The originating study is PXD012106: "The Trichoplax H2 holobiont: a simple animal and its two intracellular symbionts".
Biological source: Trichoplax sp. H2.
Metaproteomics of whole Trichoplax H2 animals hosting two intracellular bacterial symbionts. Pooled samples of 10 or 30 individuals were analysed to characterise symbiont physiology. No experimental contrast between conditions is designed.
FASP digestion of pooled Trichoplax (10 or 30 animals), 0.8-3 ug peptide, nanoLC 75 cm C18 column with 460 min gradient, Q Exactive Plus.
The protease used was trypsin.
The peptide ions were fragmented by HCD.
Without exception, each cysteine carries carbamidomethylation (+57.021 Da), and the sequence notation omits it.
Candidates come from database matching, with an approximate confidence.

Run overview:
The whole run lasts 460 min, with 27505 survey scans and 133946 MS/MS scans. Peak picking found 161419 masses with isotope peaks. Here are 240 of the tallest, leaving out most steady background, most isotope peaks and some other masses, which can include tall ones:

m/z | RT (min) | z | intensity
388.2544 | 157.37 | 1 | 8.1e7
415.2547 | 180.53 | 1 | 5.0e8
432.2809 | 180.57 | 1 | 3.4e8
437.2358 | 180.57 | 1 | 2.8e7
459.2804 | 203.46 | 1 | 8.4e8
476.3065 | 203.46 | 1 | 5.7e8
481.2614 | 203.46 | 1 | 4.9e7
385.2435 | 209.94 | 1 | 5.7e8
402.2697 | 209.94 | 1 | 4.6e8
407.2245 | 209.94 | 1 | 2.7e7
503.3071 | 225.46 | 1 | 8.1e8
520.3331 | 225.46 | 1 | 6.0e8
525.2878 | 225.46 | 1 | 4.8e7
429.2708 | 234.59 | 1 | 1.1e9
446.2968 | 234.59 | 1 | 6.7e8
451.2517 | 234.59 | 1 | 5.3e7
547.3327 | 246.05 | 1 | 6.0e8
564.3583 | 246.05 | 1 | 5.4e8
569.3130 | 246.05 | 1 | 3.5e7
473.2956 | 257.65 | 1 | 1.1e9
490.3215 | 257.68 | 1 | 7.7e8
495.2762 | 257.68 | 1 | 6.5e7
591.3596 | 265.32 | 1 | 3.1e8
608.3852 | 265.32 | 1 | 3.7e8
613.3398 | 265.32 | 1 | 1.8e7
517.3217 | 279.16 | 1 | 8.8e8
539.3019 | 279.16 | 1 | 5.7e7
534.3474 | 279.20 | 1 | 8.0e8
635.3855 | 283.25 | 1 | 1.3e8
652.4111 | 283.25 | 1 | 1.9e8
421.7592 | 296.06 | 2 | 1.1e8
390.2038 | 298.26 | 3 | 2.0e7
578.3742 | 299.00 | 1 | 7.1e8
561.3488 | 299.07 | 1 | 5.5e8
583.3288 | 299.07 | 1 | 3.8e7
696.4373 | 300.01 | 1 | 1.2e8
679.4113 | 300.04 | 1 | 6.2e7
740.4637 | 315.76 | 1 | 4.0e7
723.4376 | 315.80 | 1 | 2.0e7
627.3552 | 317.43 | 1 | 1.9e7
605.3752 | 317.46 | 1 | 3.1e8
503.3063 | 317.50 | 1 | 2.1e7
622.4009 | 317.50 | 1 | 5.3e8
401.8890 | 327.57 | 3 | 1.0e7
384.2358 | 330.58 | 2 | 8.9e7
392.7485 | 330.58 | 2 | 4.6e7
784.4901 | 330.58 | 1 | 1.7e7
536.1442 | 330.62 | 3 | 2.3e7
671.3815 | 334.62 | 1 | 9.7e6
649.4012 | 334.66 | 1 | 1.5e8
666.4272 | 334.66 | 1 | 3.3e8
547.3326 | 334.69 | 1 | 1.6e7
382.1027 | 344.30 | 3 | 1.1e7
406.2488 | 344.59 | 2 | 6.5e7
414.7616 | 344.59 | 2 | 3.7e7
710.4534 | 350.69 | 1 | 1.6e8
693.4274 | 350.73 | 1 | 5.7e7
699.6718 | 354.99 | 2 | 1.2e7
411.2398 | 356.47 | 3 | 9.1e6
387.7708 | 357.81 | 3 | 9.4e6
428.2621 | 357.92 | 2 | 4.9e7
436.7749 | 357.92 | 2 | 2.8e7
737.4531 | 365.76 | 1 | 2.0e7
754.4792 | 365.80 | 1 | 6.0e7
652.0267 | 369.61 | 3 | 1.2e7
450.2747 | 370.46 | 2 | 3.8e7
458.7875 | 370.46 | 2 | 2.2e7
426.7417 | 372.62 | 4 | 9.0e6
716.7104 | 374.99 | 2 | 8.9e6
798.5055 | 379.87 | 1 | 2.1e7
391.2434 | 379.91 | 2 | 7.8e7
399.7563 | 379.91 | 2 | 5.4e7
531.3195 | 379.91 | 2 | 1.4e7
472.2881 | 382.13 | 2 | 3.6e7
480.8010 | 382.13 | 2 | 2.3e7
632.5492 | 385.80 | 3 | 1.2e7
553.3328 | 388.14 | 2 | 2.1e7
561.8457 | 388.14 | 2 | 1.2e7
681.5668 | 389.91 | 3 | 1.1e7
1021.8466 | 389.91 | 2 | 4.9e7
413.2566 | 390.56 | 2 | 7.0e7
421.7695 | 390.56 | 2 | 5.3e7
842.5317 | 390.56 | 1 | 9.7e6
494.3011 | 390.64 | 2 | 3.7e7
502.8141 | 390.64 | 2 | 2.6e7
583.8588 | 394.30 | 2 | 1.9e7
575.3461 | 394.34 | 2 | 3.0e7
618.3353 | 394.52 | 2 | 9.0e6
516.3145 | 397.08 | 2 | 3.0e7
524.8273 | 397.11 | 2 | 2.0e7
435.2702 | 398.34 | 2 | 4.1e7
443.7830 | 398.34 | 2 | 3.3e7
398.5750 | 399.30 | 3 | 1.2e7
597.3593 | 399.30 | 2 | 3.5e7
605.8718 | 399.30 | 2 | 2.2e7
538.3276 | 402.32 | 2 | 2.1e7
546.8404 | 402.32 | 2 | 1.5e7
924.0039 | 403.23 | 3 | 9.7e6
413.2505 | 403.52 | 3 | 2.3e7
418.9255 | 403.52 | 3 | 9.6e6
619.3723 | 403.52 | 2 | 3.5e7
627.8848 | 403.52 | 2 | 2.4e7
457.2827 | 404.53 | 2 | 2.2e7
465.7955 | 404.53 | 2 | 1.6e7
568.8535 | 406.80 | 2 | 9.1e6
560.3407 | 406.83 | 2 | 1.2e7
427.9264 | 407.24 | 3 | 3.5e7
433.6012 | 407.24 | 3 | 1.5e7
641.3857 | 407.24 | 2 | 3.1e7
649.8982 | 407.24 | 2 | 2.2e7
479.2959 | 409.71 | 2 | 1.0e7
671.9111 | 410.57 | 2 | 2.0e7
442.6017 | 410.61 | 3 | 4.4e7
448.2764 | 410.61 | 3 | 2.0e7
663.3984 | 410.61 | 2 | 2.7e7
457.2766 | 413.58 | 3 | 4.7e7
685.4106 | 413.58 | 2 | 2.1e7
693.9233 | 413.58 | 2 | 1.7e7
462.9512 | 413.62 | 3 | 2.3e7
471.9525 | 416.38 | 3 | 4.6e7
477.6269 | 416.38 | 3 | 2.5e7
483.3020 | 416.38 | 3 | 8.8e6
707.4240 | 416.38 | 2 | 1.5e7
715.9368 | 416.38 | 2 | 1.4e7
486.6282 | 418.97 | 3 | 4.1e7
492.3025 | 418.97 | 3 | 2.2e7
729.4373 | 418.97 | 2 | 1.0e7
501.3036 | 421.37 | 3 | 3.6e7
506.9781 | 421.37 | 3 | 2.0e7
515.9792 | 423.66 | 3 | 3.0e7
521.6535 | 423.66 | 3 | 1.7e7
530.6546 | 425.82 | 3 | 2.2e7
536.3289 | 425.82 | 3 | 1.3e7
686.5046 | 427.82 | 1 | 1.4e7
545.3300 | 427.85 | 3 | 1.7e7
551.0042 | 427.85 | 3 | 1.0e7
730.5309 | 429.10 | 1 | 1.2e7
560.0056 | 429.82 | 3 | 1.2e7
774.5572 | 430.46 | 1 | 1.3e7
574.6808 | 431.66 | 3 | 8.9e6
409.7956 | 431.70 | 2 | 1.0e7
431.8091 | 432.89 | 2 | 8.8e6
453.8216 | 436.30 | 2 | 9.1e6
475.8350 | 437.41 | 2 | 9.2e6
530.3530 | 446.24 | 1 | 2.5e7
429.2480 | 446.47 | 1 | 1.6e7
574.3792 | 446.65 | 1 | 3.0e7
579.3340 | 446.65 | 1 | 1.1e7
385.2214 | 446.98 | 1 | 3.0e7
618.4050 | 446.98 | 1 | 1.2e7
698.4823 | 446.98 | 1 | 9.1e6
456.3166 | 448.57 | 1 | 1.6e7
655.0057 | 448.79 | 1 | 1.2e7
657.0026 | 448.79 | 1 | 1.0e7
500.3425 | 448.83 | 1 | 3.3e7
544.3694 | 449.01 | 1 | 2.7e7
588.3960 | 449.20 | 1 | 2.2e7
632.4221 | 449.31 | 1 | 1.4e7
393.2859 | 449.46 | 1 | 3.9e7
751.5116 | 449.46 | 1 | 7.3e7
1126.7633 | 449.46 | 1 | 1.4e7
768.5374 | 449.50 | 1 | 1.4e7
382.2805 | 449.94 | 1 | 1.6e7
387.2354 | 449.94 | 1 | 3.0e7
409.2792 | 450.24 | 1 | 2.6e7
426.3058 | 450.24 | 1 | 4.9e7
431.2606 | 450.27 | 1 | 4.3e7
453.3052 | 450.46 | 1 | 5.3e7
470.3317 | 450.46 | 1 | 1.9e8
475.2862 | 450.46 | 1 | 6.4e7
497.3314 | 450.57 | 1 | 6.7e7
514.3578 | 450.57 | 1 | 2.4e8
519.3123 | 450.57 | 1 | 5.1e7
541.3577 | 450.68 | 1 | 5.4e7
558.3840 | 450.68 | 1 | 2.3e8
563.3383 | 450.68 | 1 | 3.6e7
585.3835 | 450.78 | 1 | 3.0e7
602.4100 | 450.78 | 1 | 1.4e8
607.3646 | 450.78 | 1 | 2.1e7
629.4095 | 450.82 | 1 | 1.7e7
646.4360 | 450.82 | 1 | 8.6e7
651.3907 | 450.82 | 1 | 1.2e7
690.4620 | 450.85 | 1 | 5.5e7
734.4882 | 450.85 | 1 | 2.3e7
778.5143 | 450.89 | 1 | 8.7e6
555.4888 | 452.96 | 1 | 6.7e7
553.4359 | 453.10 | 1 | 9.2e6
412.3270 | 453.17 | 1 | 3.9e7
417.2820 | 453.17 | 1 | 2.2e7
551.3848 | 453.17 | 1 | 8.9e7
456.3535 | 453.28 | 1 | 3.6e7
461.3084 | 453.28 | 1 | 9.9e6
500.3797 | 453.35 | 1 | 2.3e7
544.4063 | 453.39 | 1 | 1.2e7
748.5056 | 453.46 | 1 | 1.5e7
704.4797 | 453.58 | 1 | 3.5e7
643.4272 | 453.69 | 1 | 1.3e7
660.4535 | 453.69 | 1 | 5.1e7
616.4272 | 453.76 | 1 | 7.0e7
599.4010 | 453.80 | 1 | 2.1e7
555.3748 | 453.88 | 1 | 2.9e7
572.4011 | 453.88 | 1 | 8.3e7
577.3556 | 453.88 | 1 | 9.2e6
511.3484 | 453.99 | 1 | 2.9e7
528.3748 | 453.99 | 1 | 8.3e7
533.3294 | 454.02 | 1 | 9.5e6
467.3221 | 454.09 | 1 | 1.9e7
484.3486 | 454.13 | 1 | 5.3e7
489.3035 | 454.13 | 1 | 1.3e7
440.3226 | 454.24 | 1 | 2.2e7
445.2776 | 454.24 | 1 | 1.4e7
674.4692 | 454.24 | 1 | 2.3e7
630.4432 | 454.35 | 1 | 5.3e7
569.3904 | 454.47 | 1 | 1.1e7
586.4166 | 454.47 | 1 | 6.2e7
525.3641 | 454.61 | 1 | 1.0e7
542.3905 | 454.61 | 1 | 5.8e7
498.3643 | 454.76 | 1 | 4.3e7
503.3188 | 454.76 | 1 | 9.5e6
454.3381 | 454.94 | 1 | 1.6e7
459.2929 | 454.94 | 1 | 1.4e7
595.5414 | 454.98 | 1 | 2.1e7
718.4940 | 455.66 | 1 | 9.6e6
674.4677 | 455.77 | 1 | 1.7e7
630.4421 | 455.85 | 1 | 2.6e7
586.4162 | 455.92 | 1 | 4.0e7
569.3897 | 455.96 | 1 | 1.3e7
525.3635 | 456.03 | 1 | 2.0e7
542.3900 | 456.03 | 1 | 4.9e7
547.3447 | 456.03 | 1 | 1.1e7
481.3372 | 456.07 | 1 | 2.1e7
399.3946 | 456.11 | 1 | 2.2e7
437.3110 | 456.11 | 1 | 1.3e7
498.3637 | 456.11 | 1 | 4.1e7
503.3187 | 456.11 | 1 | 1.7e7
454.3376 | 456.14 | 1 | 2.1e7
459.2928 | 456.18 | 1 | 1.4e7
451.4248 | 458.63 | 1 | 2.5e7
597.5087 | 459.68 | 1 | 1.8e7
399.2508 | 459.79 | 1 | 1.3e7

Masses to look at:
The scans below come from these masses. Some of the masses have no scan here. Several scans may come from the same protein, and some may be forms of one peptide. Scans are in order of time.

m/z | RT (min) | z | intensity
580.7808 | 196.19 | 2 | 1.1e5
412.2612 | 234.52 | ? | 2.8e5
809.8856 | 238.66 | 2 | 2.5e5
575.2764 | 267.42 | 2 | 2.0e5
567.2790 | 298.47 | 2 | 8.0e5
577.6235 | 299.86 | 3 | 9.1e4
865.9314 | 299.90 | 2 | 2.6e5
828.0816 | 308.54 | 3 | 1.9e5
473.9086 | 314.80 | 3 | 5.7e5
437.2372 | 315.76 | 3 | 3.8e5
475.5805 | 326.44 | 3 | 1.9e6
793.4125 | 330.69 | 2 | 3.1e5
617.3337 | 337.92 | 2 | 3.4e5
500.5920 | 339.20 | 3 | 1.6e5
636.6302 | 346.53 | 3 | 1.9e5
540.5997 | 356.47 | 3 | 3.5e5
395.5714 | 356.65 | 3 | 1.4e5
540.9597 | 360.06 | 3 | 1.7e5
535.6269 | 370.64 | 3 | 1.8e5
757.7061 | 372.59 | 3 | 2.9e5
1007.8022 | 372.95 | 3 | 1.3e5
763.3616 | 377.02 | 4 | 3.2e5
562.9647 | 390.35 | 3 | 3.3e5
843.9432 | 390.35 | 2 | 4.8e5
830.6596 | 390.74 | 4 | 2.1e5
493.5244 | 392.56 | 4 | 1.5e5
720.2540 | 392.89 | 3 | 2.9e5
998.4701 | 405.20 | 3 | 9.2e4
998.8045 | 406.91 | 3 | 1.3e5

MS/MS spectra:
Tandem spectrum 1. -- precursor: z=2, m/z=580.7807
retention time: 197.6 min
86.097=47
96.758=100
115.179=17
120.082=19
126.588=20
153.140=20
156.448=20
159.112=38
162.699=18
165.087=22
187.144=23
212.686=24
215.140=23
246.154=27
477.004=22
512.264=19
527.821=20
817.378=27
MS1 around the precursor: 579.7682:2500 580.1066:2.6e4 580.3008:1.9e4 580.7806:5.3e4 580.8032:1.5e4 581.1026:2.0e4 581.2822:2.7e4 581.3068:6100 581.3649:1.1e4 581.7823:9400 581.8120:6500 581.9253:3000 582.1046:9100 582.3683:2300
Fragment assignments:
* 246.154 = y2 +AR
* 817.378 = y7
* 215.140 = b2 +LT
* 187.144 = a2
* 86.097 = imm L/I
Proposed sequence: LTEDQVNDAR, probability 90%
Protein: Fimbrin (TRIADDRAFT_59479, B3S5U5, Trichoplax adhaerens)

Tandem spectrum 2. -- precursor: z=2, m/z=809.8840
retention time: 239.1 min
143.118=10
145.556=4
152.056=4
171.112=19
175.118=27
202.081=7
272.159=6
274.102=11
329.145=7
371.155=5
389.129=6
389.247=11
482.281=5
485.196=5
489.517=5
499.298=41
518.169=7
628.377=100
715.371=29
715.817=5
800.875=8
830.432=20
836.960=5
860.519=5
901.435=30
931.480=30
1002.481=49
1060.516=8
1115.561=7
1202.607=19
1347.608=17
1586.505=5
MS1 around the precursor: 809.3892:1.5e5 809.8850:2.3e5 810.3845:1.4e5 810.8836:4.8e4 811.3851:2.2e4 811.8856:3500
Fragment assignments:
* 175.118 = y1 +R
* 389.247 = y3 +TI
* 628.377 = y6 +PAA
* 830.432 = y8 +SD
* 931.480 = y9 +T
* 1060.516 = y10 +E
* 1347.608 = y13 +GDD
* 171.112 = b2 +VA
* 272.159 = b3 +T
* 715.817 = y14-H2O 2+
* 143.118 = a2
* 800.875 = parent-H2O 2+
* 274.102 = int(TGD)
* 371.155 = int(SDPA)
* 389.129 = int(TGDD)
Proposed sequence: VATGDDETSDPAATIR, probability 99%
Protein: Fimbrin (TRIADDRAFT_59479, B3S5U5, Trichoplax adhaerens)

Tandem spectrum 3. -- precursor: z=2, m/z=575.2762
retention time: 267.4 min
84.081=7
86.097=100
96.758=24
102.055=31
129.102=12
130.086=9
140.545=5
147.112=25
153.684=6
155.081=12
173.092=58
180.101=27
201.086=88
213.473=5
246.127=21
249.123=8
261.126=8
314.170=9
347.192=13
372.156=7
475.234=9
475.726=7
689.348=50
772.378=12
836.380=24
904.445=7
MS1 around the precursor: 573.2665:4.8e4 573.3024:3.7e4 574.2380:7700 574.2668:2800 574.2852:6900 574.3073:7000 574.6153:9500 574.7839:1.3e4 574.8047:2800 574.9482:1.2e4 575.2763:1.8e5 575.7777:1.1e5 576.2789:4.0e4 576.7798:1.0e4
Fragment assignments:
* 147.112 = y1 +K
* 347.192 = y3 +AE
* 689.348 = y6 +LND
* 836.380 = y7 +M(+15.99)
* 475.234 = y8 2+ +L
* 201.086 = b2 +AE
* 314.170 = b3 +L
* 129.102 = y1-H2O
* 130.086 = y1-NH3
* 772.378 = y7-CH4SO
* 173.092 = a2
* 261.126 = int(LM(+15.99))
* 84.081 = imm K-NH3
* 86.097 = imm L/I
* 102.055 = imm E
Proposed sequence: AELM(+15.99)LNDAEK, probability 99%
Protein: Fimbrin (TRIADDRAFT_59479, B3S5U5, Trichoplax adhaerens)

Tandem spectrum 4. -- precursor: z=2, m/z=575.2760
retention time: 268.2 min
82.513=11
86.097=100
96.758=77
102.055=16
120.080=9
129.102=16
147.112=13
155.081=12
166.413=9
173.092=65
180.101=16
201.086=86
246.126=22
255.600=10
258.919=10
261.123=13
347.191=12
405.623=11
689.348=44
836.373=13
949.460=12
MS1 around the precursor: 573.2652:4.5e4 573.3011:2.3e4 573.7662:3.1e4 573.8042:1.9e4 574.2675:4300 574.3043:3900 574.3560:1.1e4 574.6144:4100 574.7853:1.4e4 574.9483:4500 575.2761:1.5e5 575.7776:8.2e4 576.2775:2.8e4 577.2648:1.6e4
The same precursor as scan 3. The peaks in common include scan 3's b2, y1, y3, y6 and y7.
Fragment assignments:
* 147.112 = y1 +K
* 347.191 = y3 +AE
* 689.348 = y6 +LND
* 836.373 = y7 +M(+15.99)
* 949.460 = y8 +L
* 201.086 = b2 +AE
* 129.102 = y1-H2O
* 173.092 = a2
* 261.123 = int(LM(+15.99))
* 86.097 = imm L/I
* 102.055 = imm E
Proposed sequence: AELM(+15.99)LNDAEK, probability 99%
Protein: Fimbrin (TRIADDRAFT_59479, B3S5U5, Trichoplax adhaerens)

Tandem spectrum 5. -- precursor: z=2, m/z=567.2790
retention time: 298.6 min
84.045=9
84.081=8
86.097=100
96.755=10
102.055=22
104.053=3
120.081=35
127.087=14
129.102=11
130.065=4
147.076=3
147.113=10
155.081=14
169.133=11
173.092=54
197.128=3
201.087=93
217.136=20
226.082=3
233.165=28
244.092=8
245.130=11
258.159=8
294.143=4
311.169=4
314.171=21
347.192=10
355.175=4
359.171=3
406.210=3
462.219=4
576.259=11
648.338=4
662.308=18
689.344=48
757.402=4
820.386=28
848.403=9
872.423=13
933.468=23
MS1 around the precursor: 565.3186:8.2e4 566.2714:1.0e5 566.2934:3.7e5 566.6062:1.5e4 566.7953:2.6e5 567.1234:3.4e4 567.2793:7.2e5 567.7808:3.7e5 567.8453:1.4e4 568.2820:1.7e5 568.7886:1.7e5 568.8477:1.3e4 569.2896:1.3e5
Compared with scan 4, the neutral mass is about 15.99 Da lighter. The peaks in common include scan 4's b2, y1, y3 and y6. Shifted by that mass: scan 4's y7 to 820.386, y8 to 933.468.
Fragment assignments:
* 147.113 = y1 +K
* 347.192 = y3 +AE
* 462.219 = y4 +D
* 576.259 = y5 +N
* 689.344 = y6 +L
* 820.386 = y7 +M
* 933.468 = y8 +L
* 201.087 = b2 +AE
* 314.171 = b3 +L
* 129.102 = y1-H2O
* 173.092 = a2
* 217.136 = int(LM-CO)
* 245.130 = int(LM)
* 359.171 = int(MLN)
* 84.045 = imm E-H2O
* 84.081 = imm K-NH3
* 86.097 = imm L/I
* 102.055 = imm E
* 104.053 = imm M
Proposed sequence: AELMLNDAEK, probability 99%
Protein: Fimbrin (TRIADDRAFT_59479, B3S5U5, Trichoplax adhaerens)

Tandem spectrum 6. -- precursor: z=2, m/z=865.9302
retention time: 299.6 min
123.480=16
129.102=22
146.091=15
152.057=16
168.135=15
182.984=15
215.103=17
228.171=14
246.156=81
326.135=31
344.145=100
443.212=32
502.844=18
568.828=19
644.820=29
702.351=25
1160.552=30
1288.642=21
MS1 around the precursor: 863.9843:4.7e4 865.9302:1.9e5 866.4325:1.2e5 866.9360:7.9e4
Fragment assignments:
* 246.156 = y2 +AR
* 702.351 = y6
* 1160.552 = y10
* 1288.642 = y11 +K
* 644.820 = y11 2+
* 215.103 = b2 +(+42.01)-AT
* 344.145 = b3 +E
* 443.212 = b4 +V
* 326.135 = b3-H2O
* 228.171 = int(VK)
Proposed sequence: (+42.01)-ATEVKLTEDQVNDAR, probability 90%
Protein: Fimbrin (TRIADDRAFT_59479, B3S5U5, Trichoplax adhaerens)

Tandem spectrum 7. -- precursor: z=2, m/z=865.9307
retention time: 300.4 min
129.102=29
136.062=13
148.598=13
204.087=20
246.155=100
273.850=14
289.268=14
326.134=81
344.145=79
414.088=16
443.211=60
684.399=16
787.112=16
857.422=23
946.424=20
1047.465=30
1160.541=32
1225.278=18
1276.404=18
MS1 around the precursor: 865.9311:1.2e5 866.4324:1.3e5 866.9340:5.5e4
The same precursor as scan 6. Recurring here: scan 6's b3, b4, y2 and y10.
Fragment assignments:
* 246.155 = y2 +AR
* 946.424 = y8
* 1047.465 = y9 +T
* 1160.541 = y10 +L
* 344.145 = b3 +(+42.01)-ATE
* 443.211 = b4 +V
* 684.399 = b6 +KL
* 326.134 = b3-H2O
* 857.422 = parent-NH3 2+
Proposed sequence: (+42.01)-ATEVKLTEDQVNDAR, probability 90%
Protein: Fimbrin (TRIADDRAFT_59479, B3S5U5, Trichoplax adhaerens)

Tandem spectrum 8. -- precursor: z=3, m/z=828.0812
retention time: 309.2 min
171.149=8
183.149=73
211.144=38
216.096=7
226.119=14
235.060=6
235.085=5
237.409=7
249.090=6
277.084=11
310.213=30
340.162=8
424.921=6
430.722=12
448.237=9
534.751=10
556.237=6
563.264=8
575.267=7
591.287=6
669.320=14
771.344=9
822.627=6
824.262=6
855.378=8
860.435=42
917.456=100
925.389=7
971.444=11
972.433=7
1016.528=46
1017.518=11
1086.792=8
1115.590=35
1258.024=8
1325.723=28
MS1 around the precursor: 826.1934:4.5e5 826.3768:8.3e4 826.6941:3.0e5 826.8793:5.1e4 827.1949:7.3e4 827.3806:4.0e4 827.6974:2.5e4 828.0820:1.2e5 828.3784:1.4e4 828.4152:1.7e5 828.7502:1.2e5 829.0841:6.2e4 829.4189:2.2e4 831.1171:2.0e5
Fragment assignments:
* 448.237 = y4
* 563.264 = y5 +D
* 860.435 = y8 +PTV
* 430.722 = y8 2+
* 917.456 = y9 +G
* 1016.528 = y10 +V
* 1115.590 = y11 +V
* 1325.723 = y13 +PI
* 855.378 = b8
* 925.389 = b9-NH3
* 183.149 = int(PI-CO)
* 211.144 = int(PI)
* 216.096 = int(SQ)
* 226.119 = int(PQ)
* 310.213 = int(PIV)
* 340.162 = int(PQN)
* 556.237 = int(PQNSE)
* 669.320 = int(PQNSEI)
Proposed sequence: DAPQNSEISSQPIVVGPTVDSDVK, probability 90%
Protein: Uncharacterized protein (TRIADDRAFT_63185, B3RM76, Trichoplax adhaerens)

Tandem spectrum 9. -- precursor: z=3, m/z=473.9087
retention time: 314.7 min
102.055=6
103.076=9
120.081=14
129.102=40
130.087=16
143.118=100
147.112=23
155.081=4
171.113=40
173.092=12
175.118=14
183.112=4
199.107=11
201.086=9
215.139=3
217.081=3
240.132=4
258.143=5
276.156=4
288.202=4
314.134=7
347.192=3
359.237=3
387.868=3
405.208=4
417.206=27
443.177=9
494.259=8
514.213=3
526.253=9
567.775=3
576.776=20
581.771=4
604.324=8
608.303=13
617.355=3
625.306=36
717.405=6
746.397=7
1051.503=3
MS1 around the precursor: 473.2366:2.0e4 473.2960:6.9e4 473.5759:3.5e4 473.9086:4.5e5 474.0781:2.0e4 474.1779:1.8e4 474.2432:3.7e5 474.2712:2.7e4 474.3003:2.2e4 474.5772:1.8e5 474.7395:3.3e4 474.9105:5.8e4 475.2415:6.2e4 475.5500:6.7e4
Fragment assignments:
* 147.112 = y1 +K
* 276.156 = y2 +E
* 347.192 = y3 +A
* 494.259 = y4 +F
* 608.303 = y5 +N
* 1051.503 = y9
* 526.253 = y9 2+
* 576.776 = y10 2+ +T
* 625.306 = y11 2+ +P
* 417.206 = y11 3+
* 171.113 = b2 +AV
* 129.102 = y1-H2O
* 130.087 = y1-NH3
* 258.143 = y2-H2O
* 567.775 = y10-H2O 2+
* 143.118 = a2
* 173.092 = int(EA-CO)
* 199.107 = int(PT)
* 201.086 = int(EA)
* 217.081 = int(TD)
* 314.134 = int(PTD)
* 443.177 = int(PTDE)
* 514.213 = int(PTDEA)
* 102.055 = imm E
* 120.081 = imm F
Proposed sequence: AVPTDEAKNFAEK, probability 99%
Protein: Uncharacterized protein (TRIADDRAFT_63185, B3RM76, Trichoplax adhaerens)

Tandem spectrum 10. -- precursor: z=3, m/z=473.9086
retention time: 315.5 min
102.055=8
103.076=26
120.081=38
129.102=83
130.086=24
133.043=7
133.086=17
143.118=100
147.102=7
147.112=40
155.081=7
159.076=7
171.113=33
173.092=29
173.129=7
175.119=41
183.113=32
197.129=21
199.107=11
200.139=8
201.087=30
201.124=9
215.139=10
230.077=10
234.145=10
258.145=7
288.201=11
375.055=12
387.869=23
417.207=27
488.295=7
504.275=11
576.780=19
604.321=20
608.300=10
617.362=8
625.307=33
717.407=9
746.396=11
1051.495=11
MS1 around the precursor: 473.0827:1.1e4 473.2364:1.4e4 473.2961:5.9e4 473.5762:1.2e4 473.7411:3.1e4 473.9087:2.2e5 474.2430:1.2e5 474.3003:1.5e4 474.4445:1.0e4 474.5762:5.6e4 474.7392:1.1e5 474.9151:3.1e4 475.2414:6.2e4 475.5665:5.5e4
Same precursor as scan 9. The peaks in common include that scan's b2, y1, y5, y9, y10 2+, y11 2+ and y11 3+.
Fragment assignments:
* 147.112 = y1 +K
* 608.300 = y5
* 1051.495 = y9
* 576.780 = y10 2+ +T
* 625.307 = y11 2+ +P
* 417.207 = y11 3+
* 171.113 = b2 +AV
* 129.102 = y1-H2O
* 130.086 = y1-NH3
* 258.145 = y2-H2O
* 143.118 = a2
* 102.055 = imm E
* 120.081 = imm F
Proposed sequence: AVPTDEAKNFAEK, probability 90%
Protein: Uncharacterized protein (TRIADDRAFT_63185, B3RM76, Trichoplax adhaerens)

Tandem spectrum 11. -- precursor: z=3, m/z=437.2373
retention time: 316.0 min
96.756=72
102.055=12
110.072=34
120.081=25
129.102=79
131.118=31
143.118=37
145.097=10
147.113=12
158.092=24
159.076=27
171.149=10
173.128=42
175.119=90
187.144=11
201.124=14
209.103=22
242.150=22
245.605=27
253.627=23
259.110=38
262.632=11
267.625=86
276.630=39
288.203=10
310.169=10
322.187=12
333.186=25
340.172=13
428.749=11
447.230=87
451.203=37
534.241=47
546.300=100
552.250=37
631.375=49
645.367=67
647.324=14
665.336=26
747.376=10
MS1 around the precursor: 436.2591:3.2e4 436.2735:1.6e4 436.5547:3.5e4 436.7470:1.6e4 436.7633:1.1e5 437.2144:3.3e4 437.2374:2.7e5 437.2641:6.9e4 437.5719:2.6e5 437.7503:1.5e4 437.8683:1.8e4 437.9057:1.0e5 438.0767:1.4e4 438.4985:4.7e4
Fragment assignments:
* 175.119 = y1 +R
* 333.186 = y3 +SA
* 447.230 = y4 +N
* 546.300 = y5 +V
* 645.367 = y6 +V
* 209.103 = b2 +HA
* 451.203 = b4 +NQ
* 552.250 = b5 +T
* 276.630 = b5 2+
* 665.336 = b6 +L
* 158.092 = y1-NH3
* 534.241 = b5-H2O
* 267.625 = b5-H2O 2+
* 647.324 = b6-H2O
* 747.376 = b7-NH3
* 159.076 = int(SA)
* 110.072 = imm H
Proposed sequence: HANQTLVVNSAR, probability 99%
Protein: Fimbrin (TRIADDRAFT_59479, B3S5U5, Trichoplax adhaerens)

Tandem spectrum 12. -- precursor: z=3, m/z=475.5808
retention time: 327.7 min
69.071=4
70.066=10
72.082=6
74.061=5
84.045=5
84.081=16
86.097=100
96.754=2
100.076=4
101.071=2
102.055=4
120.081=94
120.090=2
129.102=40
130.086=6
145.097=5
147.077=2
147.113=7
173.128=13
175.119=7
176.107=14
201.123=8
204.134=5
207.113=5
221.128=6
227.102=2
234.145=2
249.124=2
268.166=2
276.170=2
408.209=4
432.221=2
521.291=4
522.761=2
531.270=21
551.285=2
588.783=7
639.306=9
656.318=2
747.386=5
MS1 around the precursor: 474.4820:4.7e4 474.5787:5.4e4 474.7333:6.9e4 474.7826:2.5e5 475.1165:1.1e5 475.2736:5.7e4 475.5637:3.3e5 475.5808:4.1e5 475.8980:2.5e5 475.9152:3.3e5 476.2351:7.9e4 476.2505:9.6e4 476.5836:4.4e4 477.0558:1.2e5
Fragment assignments:
* 147.113 = y1 +K
* 74.061 = y1 2+
* 234.145 = y2 +S
* 408.209 = y4 +SS
* 521.291 = y5 +I
* 747.386 = y7 +PE
* 656.318 = y12 2+
* 201.123 = b2 +IS
* 129.102 = y1-H2O
* 130.086 = y1-NH3
* 173.128 = a2
* 227.102 = int(PE)
* 276.170 = int(FK)
* 70.066 = imm P
* 84.045 = imm E-H2O
* 84.081 = imm K-NH3
* 86.097 = imm L/I
* 102.055 = imm E
* 120.081 = imm F
Proposed sequence: ISSFKDPEISSSK, probability 99%
Protein: Fimbrin (TRIADDRAFT_59479, B3S5U5, Trichoplax adhaerens)

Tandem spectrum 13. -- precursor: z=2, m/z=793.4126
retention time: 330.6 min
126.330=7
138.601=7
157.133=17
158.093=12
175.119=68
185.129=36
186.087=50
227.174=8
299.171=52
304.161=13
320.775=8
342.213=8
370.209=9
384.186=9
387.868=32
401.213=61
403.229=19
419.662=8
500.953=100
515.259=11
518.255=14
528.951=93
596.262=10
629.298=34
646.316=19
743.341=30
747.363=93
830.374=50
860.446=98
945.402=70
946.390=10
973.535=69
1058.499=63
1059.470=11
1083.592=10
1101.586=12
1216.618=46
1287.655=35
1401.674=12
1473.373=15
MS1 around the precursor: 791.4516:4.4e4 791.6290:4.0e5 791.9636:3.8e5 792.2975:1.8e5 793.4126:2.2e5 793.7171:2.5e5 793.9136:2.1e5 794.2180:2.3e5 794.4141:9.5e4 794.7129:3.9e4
Fragment assignments:
* 175.119 = y1 +R
* 304.161 = y2 +E
* 403.229 = y3 +V
* 518.255 = y4 +D
* 646.316 = y5 +Q
* 747.363 = y6 +T
* 860.446 = y7 +L
* 973.535 = y8 +L
* 1101.586 = y9 +Q
* 1216.618 = y10 +D
* 1287.655 = y11 +A
* 185.129 = b2 +IA
* 299.171 = b3 +N
* 370.209 = b4 +A
* 158.093 = y1-NH3
* 596.262 = b6-NH3
* 157.133 = a2
* 342.213 = a4
* 186.087 = int(AN)
* 227.174 = int(LL)
Proposed sequence: IANADQLLTQDVER, probability 99%
Protein: ABC transporter domain-containing protein (TRIADDRAFT_54985, B3RQH0, Trichoplax adhaerens)

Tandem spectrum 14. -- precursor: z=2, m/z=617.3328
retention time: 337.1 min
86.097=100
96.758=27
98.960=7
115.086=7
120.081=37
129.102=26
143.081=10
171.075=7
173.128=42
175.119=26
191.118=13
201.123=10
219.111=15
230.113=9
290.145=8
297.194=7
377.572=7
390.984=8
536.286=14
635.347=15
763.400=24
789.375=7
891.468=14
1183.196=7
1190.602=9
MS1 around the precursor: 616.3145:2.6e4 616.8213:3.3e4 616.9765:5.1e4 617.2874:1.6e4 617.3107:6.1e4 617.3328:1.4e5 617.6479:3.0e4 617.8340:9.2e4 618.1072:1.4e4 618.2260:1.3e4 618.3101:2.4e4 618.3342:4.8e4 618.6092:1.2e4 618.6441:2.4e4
Fragment assignments:
* 175.119 = y1 +R
* 290.145 = y2 +D
* 536.286 = y4 +FV
* 635.347 = y5 +V
* 763.400 = y6 +Q
* 891.468 = y7 +Q
* 143.081 = b2 +AA
* 230.113 = b3 +S
* 115.086 = a2
* 173.128 = int(SL-CO)
* 201.123 = int(SL)
* 86.097 = imm L/I
* 120.081 = imm F
Proposed sequence: AASLQQVFVDR, probability 99%
Protein: Cationic amino acid transporter C-terminal domain-containing protein (TRIADDRAFT_11420, B3RZI8, Trichoplax adhaerens)

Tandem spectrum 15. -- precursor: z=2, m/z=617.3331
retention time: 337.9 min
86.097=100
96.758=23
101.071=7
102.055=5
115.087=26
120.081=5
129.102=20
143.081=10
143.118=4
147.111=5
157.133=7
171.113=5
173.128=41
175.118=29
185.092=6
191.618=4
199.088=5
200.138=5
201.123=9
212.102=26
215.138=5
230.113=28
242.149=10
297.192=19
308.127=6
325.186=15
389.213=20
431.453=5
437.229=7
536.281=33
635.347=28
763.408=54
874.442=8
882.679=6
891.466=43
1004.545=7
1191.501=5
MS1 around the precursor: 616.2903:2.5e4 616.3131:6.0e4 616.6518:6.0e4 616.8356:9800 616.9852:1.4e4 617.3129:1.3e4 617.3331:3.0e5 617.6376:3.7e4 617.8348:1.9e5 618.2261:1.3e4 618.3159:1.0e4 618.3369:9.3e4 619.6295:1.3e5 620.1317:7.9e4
The same precursor as scan 14. Shared peaks include that scan's b2, b3, y1, y4, y5, y6 and y7.
Fragment assignments:
* 175.118 = y1 +R
* 389.213 = y3 +VD
* 536.281 = y4 +F
* 635.347 = y5 +V
* 763.408 = y6 +Q
* 891.466 = y7 +Q
* 1004.545 = y8 +L
* 143.081 = b2 +AA
* 230.113 = b3 +S
* 874.442 = y7-NH3
* 437.229 = y7-H2O 2+
* 212.102 = b3-H2O
* 325.186 = b4-H2O
* 115.087 = a2
* 173.128 = int(SL-CO)
* 201.123 = int(SL)
* 242.149 = int(LQ)
* 86.097 = imm L/I
* 101.071 = imm Q
* 120.081 = imm F
Proposed sequence: AASLQQVFVDR, probability 99%
Protein: Cationic amino acid transporter C-terminal domain-containing protein (TRIADDRAFT_11420, B3RZI8, Trichoplax adhaerens)

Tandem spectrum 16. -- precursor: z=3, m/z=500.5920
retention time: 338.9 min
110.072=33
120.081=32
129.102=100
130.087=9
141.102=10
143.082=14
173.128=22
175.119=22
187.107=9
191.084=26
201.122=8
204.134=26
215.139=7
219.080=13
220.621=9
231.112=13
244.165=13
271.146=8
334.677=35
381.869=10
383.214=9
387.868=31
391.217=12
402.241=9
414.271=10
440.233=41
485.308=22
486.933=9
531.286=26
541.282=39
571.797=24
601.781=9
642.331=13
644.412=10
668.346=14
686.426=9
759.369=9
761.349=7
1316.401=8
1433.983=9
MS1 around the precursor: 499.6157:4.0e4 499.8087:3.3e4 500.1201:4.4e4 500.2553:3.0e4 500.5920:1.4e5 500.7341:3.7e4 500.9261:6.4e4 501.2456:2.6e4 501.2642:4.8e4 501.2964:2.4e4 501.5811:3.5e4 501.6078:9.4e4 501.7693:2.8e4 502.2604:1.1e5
Fragment assignments:
* 175.119 = y1 +R
* 383.214 = y3 +HA
* 440.233 = y4 +G
* 220.621 = y4 2+
* 541.282 = y5 +T
* 271.146 = y5 2+
* 642.331 = y6 +T
* 571.797 = y11 2+
* 759.369 = b7
* 231.112 = a2
* 110.072 = imm H
* 120.081 = imm F
Proposed sequence: (-17.03)-QFVSAKDVTTGHAR, probability 99%
Protein: Fimbrin (TRIADDRAFT_59479, B3S5U5, Trichoplax adhaerens)

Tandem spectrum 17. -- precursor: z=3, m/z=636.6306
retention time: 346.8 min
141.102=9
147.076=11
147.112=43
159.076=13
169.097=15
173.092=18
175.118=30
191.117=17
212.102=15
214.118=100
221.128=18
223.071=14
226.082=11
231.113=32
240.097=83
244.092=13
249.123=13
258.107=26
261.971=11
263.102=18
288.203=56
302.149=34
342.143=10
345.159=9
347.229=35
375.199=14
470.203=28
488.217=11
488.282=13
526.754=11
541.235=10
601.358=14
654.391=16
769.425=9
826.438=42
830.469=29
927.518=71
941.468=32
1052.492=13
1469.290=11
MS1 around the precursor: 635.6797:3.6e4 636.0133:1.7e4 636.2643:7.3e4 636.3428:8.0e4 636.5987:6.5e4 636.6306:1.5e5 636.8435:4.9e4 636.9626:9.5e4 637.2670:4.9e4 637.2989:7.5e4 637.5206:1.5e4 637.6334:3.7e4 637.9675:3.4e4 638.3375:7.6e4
Fragment assignments:
* 147.112 = y1 +K
* 347.229 = y3 +TV
* 654.391 = y6 +GHI
* 769.425 = y7 +N(+0.98)
* 826.438 = y8 +G
* 941.468 = y9 +D
* 258.107 = b2 +EQ
* 1052.492 = y10-NH3
* 526.754 = y10-NH3 2+
* 240.097 = b2-H2O
* 488.217 = b4-H2O
Proposed sequence: EQFTAFDQDGN(+0.98)GHITVK, probability 90%
Protein: Fimbrin (TRIADDRAFT_59479, B3S5U5, Trichoplax adhaerens)

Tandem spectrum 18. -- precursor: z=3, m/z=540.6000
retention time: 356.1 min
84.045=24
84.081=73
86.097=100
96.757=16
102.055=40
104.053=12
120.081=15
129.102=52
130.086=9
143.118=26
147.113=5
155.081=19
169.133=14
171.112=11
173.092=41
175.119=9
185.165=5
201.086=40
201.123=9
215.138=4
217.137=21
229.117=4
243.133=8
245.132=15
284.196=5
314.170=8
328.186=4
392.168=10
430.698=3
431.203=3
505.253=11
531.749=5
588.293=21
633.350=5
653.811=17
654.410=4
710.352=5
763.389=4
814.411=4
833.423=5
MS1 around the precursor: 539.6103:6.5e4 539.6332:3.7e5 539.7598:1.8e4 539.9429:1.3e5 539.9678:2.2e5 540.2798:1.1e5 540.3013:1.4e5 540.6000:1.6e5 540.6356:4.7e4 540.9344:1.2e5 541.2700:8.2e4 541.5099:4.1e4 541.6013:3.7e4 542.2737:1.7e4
Relative to scan 5, this peptide measures about 486.23 Da heavier. Recurring here: that scan's b2 and b3. Moved by the same mass: that scan's y1 to 633.350 (y5 here), y3 to 833.423 (y7 here).
Fragment assignments:
* 175.119 = y1 +R
* 392.168 = y3 +GC
* 505.253 = y4 +I
* 633.350 = y5 +K
* 833.423 = y7 +AE
* 531.749 = y9 2+ +ND
* 588.293 = y10 2+ +L
* 653.811 = y11 2+ +M
* 710.352 = y12 2+ +L
* 201.086 = b2 +AE
* 314.170 = b3 +L
* 173.092 = a2
* 143.118 = int(IG-CO)
* 171.112 = int(IG)
* 215.138 = int(EL-CO)
* 217.137 = int(LM-CO)
* 243.133 = int(EL)
* 245.132 = int(LM)
* 84.045 = imm E-H2O
* 84.081 = imm K-NH3
* 86.097 = imm L/I
* 102.055 = imm E
* 104.053 = imm M
Proposed sequence: AELMLNDAEKIGCR, probability 99%
Protein: Fimbrin (TRIADDRAFT_59479, B3S5U5, Trichoplax adhaerens)

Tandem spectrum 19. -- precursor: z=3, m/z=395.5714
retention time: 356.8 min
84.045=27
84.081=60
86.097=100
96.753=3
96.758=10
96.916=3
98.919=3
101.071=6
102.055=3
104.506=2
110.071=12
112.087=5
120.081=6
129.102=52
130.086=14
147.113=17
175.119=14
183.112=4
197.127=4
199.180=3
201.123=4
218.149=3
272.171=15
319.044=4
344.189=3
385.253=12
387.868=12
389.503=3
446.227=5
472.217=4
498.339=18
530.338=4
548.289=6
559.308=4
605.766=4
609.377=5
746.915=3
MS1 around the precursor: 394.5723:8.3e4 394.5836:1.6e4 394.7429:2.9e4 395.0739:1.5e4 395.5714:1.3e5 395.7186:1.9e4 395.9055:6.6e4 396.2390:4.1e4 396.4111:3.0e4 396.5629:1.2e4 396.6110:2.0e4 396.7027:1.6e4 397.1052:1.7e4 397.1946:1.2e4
Fragment assignments:
* 175.119 = y1 +R
* 272.171 = y2 +P
* 385.253 = y3 +L
* 498.339 = y4 +I
* 446.227 = b4
* 559.308 = b5 +I
* 344.189 = b6 2+ +Q
* 609.377 = y5-NH3
* 84.045 = imm E-H2O
* 84.081 = imm K-NH3
* 86.097 = imm L/I
* 101.071 = imm Q
* 102.055 = imm E
* 112.087 = imm R-NH3
Proposed sequence: TKSEIQILPR, probability 99%
Protein: ABC transporter domain-containing protein (TRIADDRAFT_54985, B3RQH0, Trichoplax adhaerens)

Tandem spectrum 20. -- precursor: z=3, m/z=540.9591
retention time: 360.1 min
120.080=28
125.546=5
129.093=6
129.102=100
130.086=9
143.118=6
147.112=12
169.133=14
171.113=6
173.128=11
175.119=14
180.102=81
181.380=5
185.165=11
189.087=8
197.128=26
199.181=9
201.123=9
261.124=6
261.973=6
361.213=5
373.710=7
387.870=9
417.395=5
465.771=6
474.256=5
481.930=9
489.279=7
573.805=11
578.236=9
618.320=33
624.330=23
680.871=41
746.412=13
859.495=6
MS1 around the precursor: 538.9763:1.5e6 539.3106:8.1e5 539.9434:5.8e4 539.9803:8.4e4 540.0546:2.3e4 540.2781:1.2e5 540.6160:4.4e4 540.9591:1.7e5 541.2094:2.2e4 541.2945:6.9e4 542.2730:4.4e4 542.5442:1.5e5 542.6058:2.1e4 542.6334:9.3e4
Fragment assignments:
* 175.119 = y1 +R
* 489.279 = y4 +SNL
* 618.320 = y5 +E
* 746.412 = y6 +K
* 373.710 = y6 2+
* 859.495 = y7 +L
* 465.771 = y8 2+ +A
* 573.805 = y10 2+ +TD
* 624.330 = y11 2+ +T
* 680.871 = y12 2+ +L
* 261.124 = b2 +LM(+15.99)
* 197.128 = b2-CH4SO
Proposed sequence: LM(+15.99)LTTDALKESNLR, probability 99%
Protein: Fimbrin (TRIADDRAFT_59479, B3S5U5, Trichoplax adhaerens)

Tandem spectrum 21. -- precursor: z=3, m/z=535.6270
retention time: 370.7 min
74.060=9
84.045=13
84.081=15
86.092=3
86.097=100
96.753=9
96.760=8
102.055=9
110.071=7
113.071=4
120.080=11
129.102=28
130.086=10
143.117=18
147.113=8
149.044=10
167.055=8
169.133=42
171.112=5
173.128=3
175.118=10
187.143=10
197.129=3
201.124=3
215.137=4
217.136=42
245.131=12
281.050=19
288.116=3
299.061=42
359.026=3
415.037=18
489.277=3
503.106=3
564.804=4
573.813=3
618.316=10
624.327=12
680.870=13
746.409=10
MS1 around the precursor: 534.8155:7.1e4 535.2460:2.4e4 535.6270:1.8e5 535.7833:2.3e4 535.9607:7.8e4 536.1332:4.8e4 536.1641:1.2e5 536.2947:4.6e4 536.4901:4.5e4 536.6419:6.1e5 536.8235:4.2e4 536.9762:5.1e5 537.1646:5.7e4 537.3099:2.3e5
Relative to scan 20, the neutral mass is about 16.00 Da lighter. Shared peaks include that scan's y1, y4, y5, y6, y10 2+, y11 2+ and y12 2+. Moved by the same mass: scan 20's b2 to 245.131.
Fragment assignments:
* 175.118 = y1 +R
* 489.277 = y4 +SNL
* 618.316 = y5 +E
* 746.409 = y6 +K
* 573.813 = y10 2+
* 624.327 = y11 2+ +T
* 680.870 = y12 2+ +L
* 245.131 = b2 +LM
* 564.804 = y10-H2O 2+
* 217.136 = a2
* 288.116 = int(TDA)
* 74.060 = imm T
* 84.045 = imm E-H2O
* 84.081 = imm K-NH3
* 86.097 = imm L/I
* 102.055 = imm E
Proposed sequence: LMLTTDALKESNLR, probability 99%
Protein: Fimbrin (TRIADDRAFT_59479, B3S5U5, Trichoplax adhaerens)

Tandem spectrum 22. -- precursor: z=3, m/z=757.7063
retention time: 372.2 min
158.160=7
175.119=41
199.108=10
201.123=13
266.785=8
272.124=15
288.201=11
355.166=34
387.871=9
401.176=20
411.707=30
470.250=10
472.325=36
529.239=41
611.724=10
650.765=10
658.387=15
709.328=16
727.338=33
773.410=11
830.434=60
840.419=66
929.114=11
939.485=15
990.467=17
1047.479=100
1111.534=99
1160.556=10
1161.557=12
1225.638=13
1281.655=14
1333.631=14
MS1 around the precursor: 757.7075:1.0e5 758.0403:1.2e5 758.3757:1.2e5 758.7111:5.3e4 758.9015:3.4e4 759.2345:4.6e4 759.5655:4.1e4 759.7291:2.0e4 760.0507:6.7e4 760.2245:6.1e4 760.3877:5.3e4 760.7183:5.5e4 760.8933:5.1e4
Fragment assignments:
* 175.119 = y1 +R
* 288.201 = y2 +I
* 472.325 = y4 +AI
* 658.387 = y6 +AD
* 773.410 = y7 +D
* 830.434 = y8 +G
* 990.467 = y9 +C
* 1047.479 = y10 +G
* 1160.556 = y11 +I
* 401.176 = b3 +RED
* 529.239 = b4 +Q
* 727.338 = b6 +PT
* 840.419 = b7 +I
* 939.485 = b8 +V
* 470.250 = b8 2+
* 1111.534 = b10 +GD
* 1281.655 = b12 +IG
* 709.328 = b6-H2O
* 355.166 = b6-H2O 2+
* 411.707 = b7-H2O 2+
* 199.108 = int(PT)
* 272.124 = int(VGD)
* 1161.557 = y11 M+1
Proposed sequence: REDQPTIVGDIGCGDADAIIR, probability 99%
Protein: Methyltransferase domain-containing protein (TRIADDRAFT_61334, B3SAP7, Trichoplax adhaerens)

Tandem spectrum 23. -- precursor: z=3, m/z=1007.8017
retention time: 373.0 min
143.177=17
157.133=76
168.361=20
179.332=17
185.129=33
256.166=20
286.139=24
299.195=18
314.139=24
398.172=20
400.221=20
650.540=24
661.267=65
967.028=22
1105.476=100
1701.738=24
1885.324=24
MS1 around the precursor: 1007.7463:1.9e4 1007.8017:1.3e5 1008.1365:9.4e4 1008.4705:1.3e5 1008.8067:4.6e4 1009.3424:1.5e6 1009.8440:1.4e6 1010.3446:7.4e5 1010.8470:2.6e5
Fragment assignments:
* 1105.476 = y21 2+
* 185.129 = b2 +AI
* 256.166 = b3 +A
* 400.221 = b5 +SG
* 157.133 = a2
* 286.139 = int(DIG)
Proposed sequence: AIASGLWIPNADEGRDDIGNHGTPNTSDQ, probability 60%
Protein: Hsp90 chaperone protein kinase-targeting subunit (TRIADDRAFT_32935, B3SC16, Trichoplax adhaerens), if the peptide is right

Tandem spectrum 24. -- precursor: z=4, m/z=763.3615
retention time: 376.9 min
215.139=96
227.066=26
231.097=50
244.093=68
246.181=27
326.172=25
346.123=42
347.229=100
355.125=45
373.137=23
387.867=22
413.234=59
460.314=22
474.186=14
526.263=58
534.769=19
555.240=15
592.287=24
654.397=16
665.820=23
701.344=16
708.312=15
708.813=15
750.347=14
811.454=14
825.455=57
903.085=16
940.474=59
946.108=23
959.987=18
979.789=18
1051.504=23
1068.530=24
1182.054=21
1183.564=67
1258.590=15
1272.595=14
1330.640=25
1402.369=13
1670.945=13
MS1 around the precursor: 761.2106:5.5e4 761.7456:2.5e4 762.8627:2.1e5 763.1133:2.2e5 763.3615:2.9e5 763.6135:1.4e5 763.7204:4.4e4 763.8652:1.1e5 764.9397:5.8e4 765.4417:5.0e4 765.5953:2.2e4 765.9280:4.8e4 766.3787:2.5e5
Fragment assignments:
* 246.181 = y2 +VK
* 347.229 = y3 +T
* 460.314 = y4 +I
* 654.397 = y6 +GH
* 825.455 = y8 +GN
* 413.234 = y8 2+
* 940.474 = y9 +D
* 1068.530 = y10 +Q
* 534.769 = y10 2+
* 1183.564 = y11 +D
* 592.287 = y11 2+
* 1330.640 = y12 +F
* 665.820 = y12 2+
* 701.344 = y13 2+ +A
* 750.347 = y20 3+
* 1182.054 = y21 2+ +N
* 215.139 = b2 +LT
* 1051.504 = y10-NH3
* 526.263 = y10-NH3 2+
* 326.172 = b3-H2O
* 231.097 = int(TE)
* 244.093 = int(DQ)
* 346.123 = int(TED)
* 355.125 = int(EDQ-H2O)
* 373.137 = int(EDQ)
* 474.186 = int(TEDQ)
Proposed sequence: LTEDQVNDAREQFTAFDQDGNGHITVK at M+2, probability 75% or LTEDQ(+0.98)VNDAREQFTAFDQDGNGHITVK at M+1, probability 10% or LTEDQVN(+0.98)DAREQFTAFDQDGNGHITVK at M+1, probability 5%
The extra dalton could be deamidation or an isotope peak.
Protein: Fimbrin (TRIADDRAFT_59479, B3S5U5, Trichoplax adhaerens)

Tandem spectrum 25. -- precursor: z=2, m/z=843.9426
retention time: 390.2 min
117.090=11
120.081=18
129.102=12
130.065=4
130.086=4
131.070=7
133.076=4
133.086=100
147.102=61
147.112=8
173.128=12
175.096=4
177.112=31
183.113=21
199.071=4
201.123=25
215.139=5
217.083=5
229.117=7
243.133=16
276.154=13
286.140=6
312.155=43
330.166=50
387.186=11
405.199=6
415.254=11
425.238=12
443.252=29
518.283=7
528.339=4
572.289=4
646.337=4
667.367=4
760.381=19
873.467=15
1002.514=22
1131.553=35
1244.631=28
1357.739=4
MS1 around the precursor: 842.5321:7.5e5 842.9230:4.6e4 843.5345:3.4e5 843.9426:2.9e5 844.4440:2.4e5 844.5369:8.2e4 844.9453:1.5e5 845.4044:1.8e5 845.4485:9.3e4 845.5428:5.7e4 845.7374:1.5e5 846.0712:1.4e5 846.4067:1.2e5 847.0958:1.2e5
Fragment assignments:
* 147.112 = y1 +K
* 276.154 = y2 +E
* 405.199 = y3 +E
* 518.283 = y4 +L
* 646.337 = y5 +Q
* 760.381 = y6 +N
* 873.467 = y7 +I
* 1002.514 = y8 +E
* 1131.553 = y9 +E
* 1244.631 = y10 +L
* 1357.739 = y11 +L
* 201.123 = b2 +LS
* 330.166 = b3 +E
* 443.252 = b4 +L
* 129.102 = y1-H2O
* 130.086 = y1-NH3
* 387.186 = y3-H2O
* 183.113 = b2-H2O
* 312.155 = b3-H2O
* 425.238 = b4-H2O
* 667.367 = b6-H2O
* 173.128 = a2
* 415.254 = a4
* 199.071 = int(SE-H2O)
* 215.139 = int(EL-CO)
* 217.083 = int(SE)
* 243.133 = int(EL)
Proposed sequence: LSELLEEINQLEEK, probability 99%
Protein: Hsp90 chaperone protein kinase-targeting subunit (TRIADDRAFT_32935, B3SC16, Trichoplax adhaerens)

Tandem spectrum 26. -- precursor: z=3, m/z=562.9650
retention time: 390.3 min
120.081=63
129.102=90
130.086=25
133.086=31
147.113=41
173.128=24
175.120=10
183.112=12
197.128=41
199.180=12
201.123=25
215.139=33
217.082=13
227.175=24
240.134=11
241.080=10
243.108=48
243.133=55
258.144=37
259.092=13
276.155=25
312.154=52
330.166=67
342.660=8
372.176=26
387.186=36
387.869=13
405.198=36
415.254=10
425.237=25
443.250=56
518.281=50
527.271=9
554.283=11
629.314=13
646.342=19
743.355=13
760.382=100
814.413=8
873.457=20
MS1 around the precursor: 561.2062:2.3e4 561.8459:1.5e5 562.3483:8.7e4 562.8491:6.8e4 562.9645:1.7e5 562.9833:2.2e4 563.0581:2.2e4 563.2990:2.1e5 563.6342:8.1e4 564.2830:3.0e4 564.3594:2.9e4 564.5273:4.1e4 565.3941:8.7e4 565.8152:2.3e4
The same neutral mass as scan 25, at another charge and at about the same time. The peaks in common include scan 25's b3, b4, y1, y2, y3, y4, y5 and y6.
Fragment assignments:
* 147.113 = y1 +K
* 276.155 = y2 +E
* 405.198 = y3 +E
* 518.281 = y4 +L
* 646.342 = y5 +Q
* 760.382 = y6 +N
* 201.123 = b2 +LS
* 330.166 = b3 +E
* 443.250 = b4 +L
* 814.413 = b7 +LEE
* 129.102 = y1-H2O
* 130.086 = y1-NH3
* 258.144 = y2-H2O
* 387.186 = y3-H2O
* 629.314 = y5-NH3
* 743.355 = y6-NH3
* 183.112 = b2-H2O
* 312.154 = b3-H2O
* 425.237 = b4-H2O
* 173.128 = a2
* 415.254 = a4
* 199.180 = int(LL-CO)
* 215.139 = int(EL-CO)
* 217.082 = int(SE)
* 227.175 = int(LL)
* 241.080 = int(EE-H2O)
* 243.108 = int(NQ)
* 243.133 = int(EL)
* 259.092 = int(EE)
* 372.176 = int(LEE)
Proposed sequence: LSELLEEINQLEEK, probability 99%
Protein: Hsp90 chaperone protein kinase-targeting subunit (TRIADDRAFT_32935, B3SC16, Trichoplax adhaerens)

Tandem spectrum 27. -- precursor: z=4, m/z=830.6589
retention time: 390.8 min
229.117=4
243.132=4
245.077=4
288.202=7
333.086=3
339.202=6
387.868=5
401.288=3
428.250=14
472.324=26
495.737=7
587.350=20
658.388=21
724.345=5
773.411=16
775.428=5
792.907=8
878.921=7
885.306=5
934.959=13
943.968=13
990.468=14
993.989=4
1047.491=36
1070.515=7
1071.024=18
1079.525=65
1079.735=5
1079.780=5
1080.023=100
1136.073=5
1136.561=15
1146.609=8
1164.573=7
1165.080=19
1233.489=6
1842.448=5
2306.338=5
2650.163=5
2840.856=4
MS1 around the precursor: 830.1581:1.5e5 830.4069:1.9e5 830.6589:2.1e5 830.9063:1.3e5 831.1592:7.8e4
Fragment assignments:
* 288.202 = y2 +IR
* 401.288 = y3 +I
* 472.324 = y4 +A
* 587.350 = y5 +D
* 658.388 = y6 +A
* 773.411 = y7 +D
* 990.468 = y9 +CG
* 495.737 = y9 2+
* 243.132 = b2 +EL
* 724.345 = b12 2+
* 943.968 = b16 2+
* 1079.525 = b19 2+ +VGD
* 1136.073 = b20 2+ +I
* 1164.573 = b21 2+ +G
* 878.921 = b15-NH3 2+
* 934.959 = b16-H2O 2+
* 1070.515 = b19-H2O 2+
* 1071.024 = b19-NH3 2+
* 229.117 = int(DI)
* 245.077 = int(ED)
* 333.086 = int(CGD)
* 1080.023 = b19 2+ M+1
* 1165.080 = b21 2+ M+1
Proposed sequence: ELESDGLFRREDQPTIVGDIGCGDADAIIR at M+2, probability 90%
Protein: Methyltransferase domain-containing protein (TRIADDRAFT_61334, B3SAP7, Trichoplax adhaerens)

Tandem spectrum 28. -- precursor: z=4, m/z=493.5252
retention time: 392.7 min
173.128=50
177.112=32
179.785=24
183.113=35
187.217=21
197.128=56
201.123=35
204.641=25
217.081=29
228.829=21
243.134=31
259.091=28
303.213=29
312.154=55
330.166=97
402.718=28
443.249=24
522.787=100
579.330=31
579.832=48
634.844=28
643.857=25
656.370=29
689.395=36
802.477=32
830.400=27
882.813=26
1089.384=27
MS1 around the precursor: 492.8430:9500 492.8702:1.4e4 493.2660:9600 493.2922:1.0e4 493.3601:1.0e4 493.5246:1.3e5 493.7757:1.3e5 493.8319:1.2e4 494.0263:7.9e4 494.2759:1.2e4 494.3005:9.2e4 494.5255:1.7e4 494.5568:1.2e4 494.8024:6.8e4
Relative to scan 26, this peptide measures about 284.20 Da heavier. Recurring here: that scan's b2, b3 and b4. Shifted by that mass: that scan's y3 to 689.395 (y5 here), y4 to 802.477 (y6 here).
Fragment assignments:
* 303.213 = y2 +RK
* 689.395 = y5 +EEK
* 802.477 = y6 +L
* 522.787 = y8 2+ +NQ
* 579.330 = y9 2+ +I
* 643.857 = y10 2+ +E
* 201.123 = b2 +LS
* 330.166 = b3 +E
* 443.249 = b4 +L
* 183.113 = b2-H2O
* 312.154 = b3-H2O
* 173.128 = a2
* 217.081 = int(SE)
* 243.134 = int(EL)
* 259.091 = int(EE)
Proposed sequence: LSELLEEINQLEEKRK, probability 99%
Protein: Hsp90 chaperone protein kinase-targeting subunit (TRIADDRAFT_32935, B3SC16, Trichoplax adhaerens)

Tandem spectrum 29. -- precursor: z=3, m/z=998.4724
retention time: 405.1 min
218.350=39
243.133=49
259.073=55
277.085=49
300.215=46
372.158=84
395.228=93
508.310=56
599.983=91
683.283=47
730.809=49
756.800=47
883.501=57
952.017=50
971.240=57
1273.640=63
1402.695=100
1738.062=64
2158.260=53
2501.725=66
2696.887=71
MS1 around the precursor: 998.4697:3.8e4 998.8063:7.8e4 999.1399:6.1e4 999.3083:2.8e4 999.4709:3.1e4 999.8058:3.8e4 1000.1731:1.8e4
Fragment assignments:
* 395.228 = y3 +FTK
* 508.310 = y4 +L
* 1273.640 = y10
* 1402.695 = y11 +E
* 277.085 = b2 +EM(+15.99)
* 259.073 = b2-H2O
* 372.158 = b3-H2O
* 730.809 = b13-H2O 2+
* 243.133 = int(IE)
Proposed sequence: EM(+15.99)IESIDKDENGTIEFDEFVQLFTK, probability 60%
Protein: Fimbrin (TRIADDRAFT_59479, B3S5U5, Trichoplax adhaerens), if the peptide is right

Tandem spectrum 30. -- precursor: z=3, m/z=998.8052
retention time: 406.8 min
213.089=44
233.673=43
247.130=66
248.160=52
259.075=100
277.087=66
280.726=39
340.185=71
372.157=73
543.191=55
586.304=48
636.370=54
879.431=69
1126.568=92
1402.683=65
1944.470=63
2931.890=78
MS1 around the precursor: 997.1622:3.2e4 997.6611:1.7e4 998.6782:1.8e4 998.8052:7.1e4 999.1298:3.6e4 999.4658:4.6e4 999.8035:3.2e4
Fragment assignments:
* 248.160 = y2 +TK
* 636.370 = y5 +QLF
* 1126.568 = y9
* 1402.683 = y11 +EF
* 277.087 = b2 +EM(+15.99)
* 259.075 = b2-H2O
* 372.157 = b3-H2O
Proposed sequence: EM(+15.99)IESIDKDENGTIEFDEFVQLFTK at M+1, probability 60%
Protein: Fimbrin (TRIADDRAFT_59479, B3S5U5, Trichoplax adhaerens), if the peptide is right

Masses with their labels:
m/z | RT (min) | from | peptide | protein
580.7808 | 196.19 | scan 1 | LTEDQVNDAR | Fimbrin (B3S5U5)
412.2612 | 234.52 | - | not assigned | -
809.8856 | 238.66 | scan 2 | VATGDDETSDPAATIR | Fimbrin (B3S5U5)
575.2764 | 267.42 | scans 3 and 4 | AELM(+15.99)LNDAEK | Fimbrin (B3S5U5)
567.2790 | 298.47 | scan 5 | AELMLNDAEK | Fimbrin (B3S5U5)
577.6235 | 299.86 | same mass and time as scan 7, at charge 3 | (+42.01)-ATEVKLTEDQVNDAR | Fimbrin (B3S5U5)
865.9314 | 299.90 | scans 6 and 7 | (+42.01)-ATEVKLTEDQVNDAR | Fimbrin (B3S5U5)
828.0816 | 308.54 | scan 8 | DAPQNSEISSQPIVVGPTVDSDVK | Uncharacterized protein (B3RM76)
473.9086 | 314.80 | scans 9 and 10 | AVPTDEAKNFAEK | Uncharacterized protein (B3RM76)
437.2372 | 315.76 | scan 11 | HANQTLVVNSAR | Fimbrin (B3S5U5)
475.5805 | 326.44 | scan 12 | ISSFKDPEISSSK | Fimbrin (B3S5U5)
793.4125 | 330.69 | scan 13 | IANADQLLTQDVER | ABC transporter domain-containing protein (B3RQH0)
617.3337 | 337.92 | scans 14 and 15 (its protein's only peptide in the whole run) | AASLQQVFVDR | Cationic amino acid transporter C-terminal domain-containing protein (B3RZI8) (rests on one peptide)
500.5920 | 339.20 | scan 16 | (-17.03)-QFVSAKDVTTGHAR | Fimbrin (B3S5U5)
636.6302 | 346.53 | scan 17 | EQFTAFDQDGN(+0.98)GHITVK | Fimbrin (B3S5U5)
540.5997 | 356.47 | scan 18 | AELMLNDAEKIGCR | Fimbrin (B3S5U5)
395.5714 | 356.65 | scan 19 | TKSEIQILPR | ABC transporter domain-containing protein (B3RQH0)
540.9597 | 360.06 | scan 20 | LM(+15.99)LTTDALKESNLR | Fimbrin (B3S5U5)
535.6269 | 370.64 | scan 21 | LMLTTDALKESNLR | Fimbrin (B3S5U5)
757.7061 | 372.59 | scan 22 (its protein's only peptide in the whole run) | REDQPTIVGDIGCGDADAIIR | Methyltransferase domain-containing protein (B3SAP7) (rests on one peptide)
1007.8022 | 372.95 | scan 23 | AIASGLWIPNADEGRDDIGNHGTPNTSDQ (uncertain) | Hsp90 chaperone protein kinase-targeting subunit (B3SC16), if the peptide is right
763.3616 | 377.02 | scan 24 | LTEDQVNDAREQFTAFDQDGNGHITVK at M+2 (uncertain) | Fimbrin (B3S5U5)
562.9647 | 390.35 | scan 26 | LSELLEEINQLEEK | Hsp90 chaperone protein kinase-targeting subunit (B3SC16)
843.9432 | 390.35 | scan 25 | LSELLEEINQLEEK | Hsp90 chaperone protein kinase-targeting subunit (B3SC16)
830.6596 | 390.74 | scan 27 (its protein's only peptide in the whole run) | ELESDGLFRREDQPTIVGDIGCGDADAIIR at M+2 | Methyltransferase domain-containing protein (B3SAP7) (rests on one peptide)
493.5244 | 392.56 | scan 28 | LSELLEEINQLEEKRK | Hsp90 chaperone protein kinase-targeting subunit (B3SC16)
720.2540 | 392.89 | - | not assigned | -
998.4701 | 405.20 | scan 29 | EM(+15.99)IESIDKDENGTIEFDEFVQLFTK (uncertain) | Fimbrin (B3S5U5), if the peptide is right
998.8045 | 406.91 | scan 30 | EM(+15.99)IESIDKDENGTIEFDEFVQLFTK at M+1 (uncertain) | Fimbrin (B3S5U5), if the peptide is right

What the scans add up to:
- Scans 1, 2, 3, 4, 5, 6, 7, 11, 12, 16, 17, 18, 20, 21 and 24: 11 peptides of Fimbrin (TRIADDRAFT_59479, B3S5U5, Trichoplax adhaerens). These scans cover residues 2-33, 192-203, 313-326, 329-356, 532-544 and 623-638 of its 645 residues. Scans 29 and 30 may belong here too.
- Scans 8, 9 and 10: 2 peptides of Uncharacterized protein (TRIADDRAFT_63185, B3RM76, Trichoplax adhaerens). These scans cover residues 133-145 and 183-206 of its 212 residues.
- Scans 13 and 19: 2 peptides of ABC transporter domain-containing protein (TRIADDRAFT_54985, B3RQH0, Trichoplax adhaerens). These scans cover residues 37-46 and 125-138 of its 608 residues.
- Scans 22 and 27: 2 peptides of Methyltransferase domain-containing protein (TRIADDRAFT_61334, B3SAP7, Trichoplax adhaerens). These scans cover residues 40-69 of its 371 residues.
- Scans 25, 26 and 28: 2 peptides of Hsp90 chaperone protein kinase-targeting subunit (TRIADDRAFT_32935, B3SC16, Trichoplax adhaerens). These scans cover residues 76-91 of its 353 residues. Scan 23 may belong here too.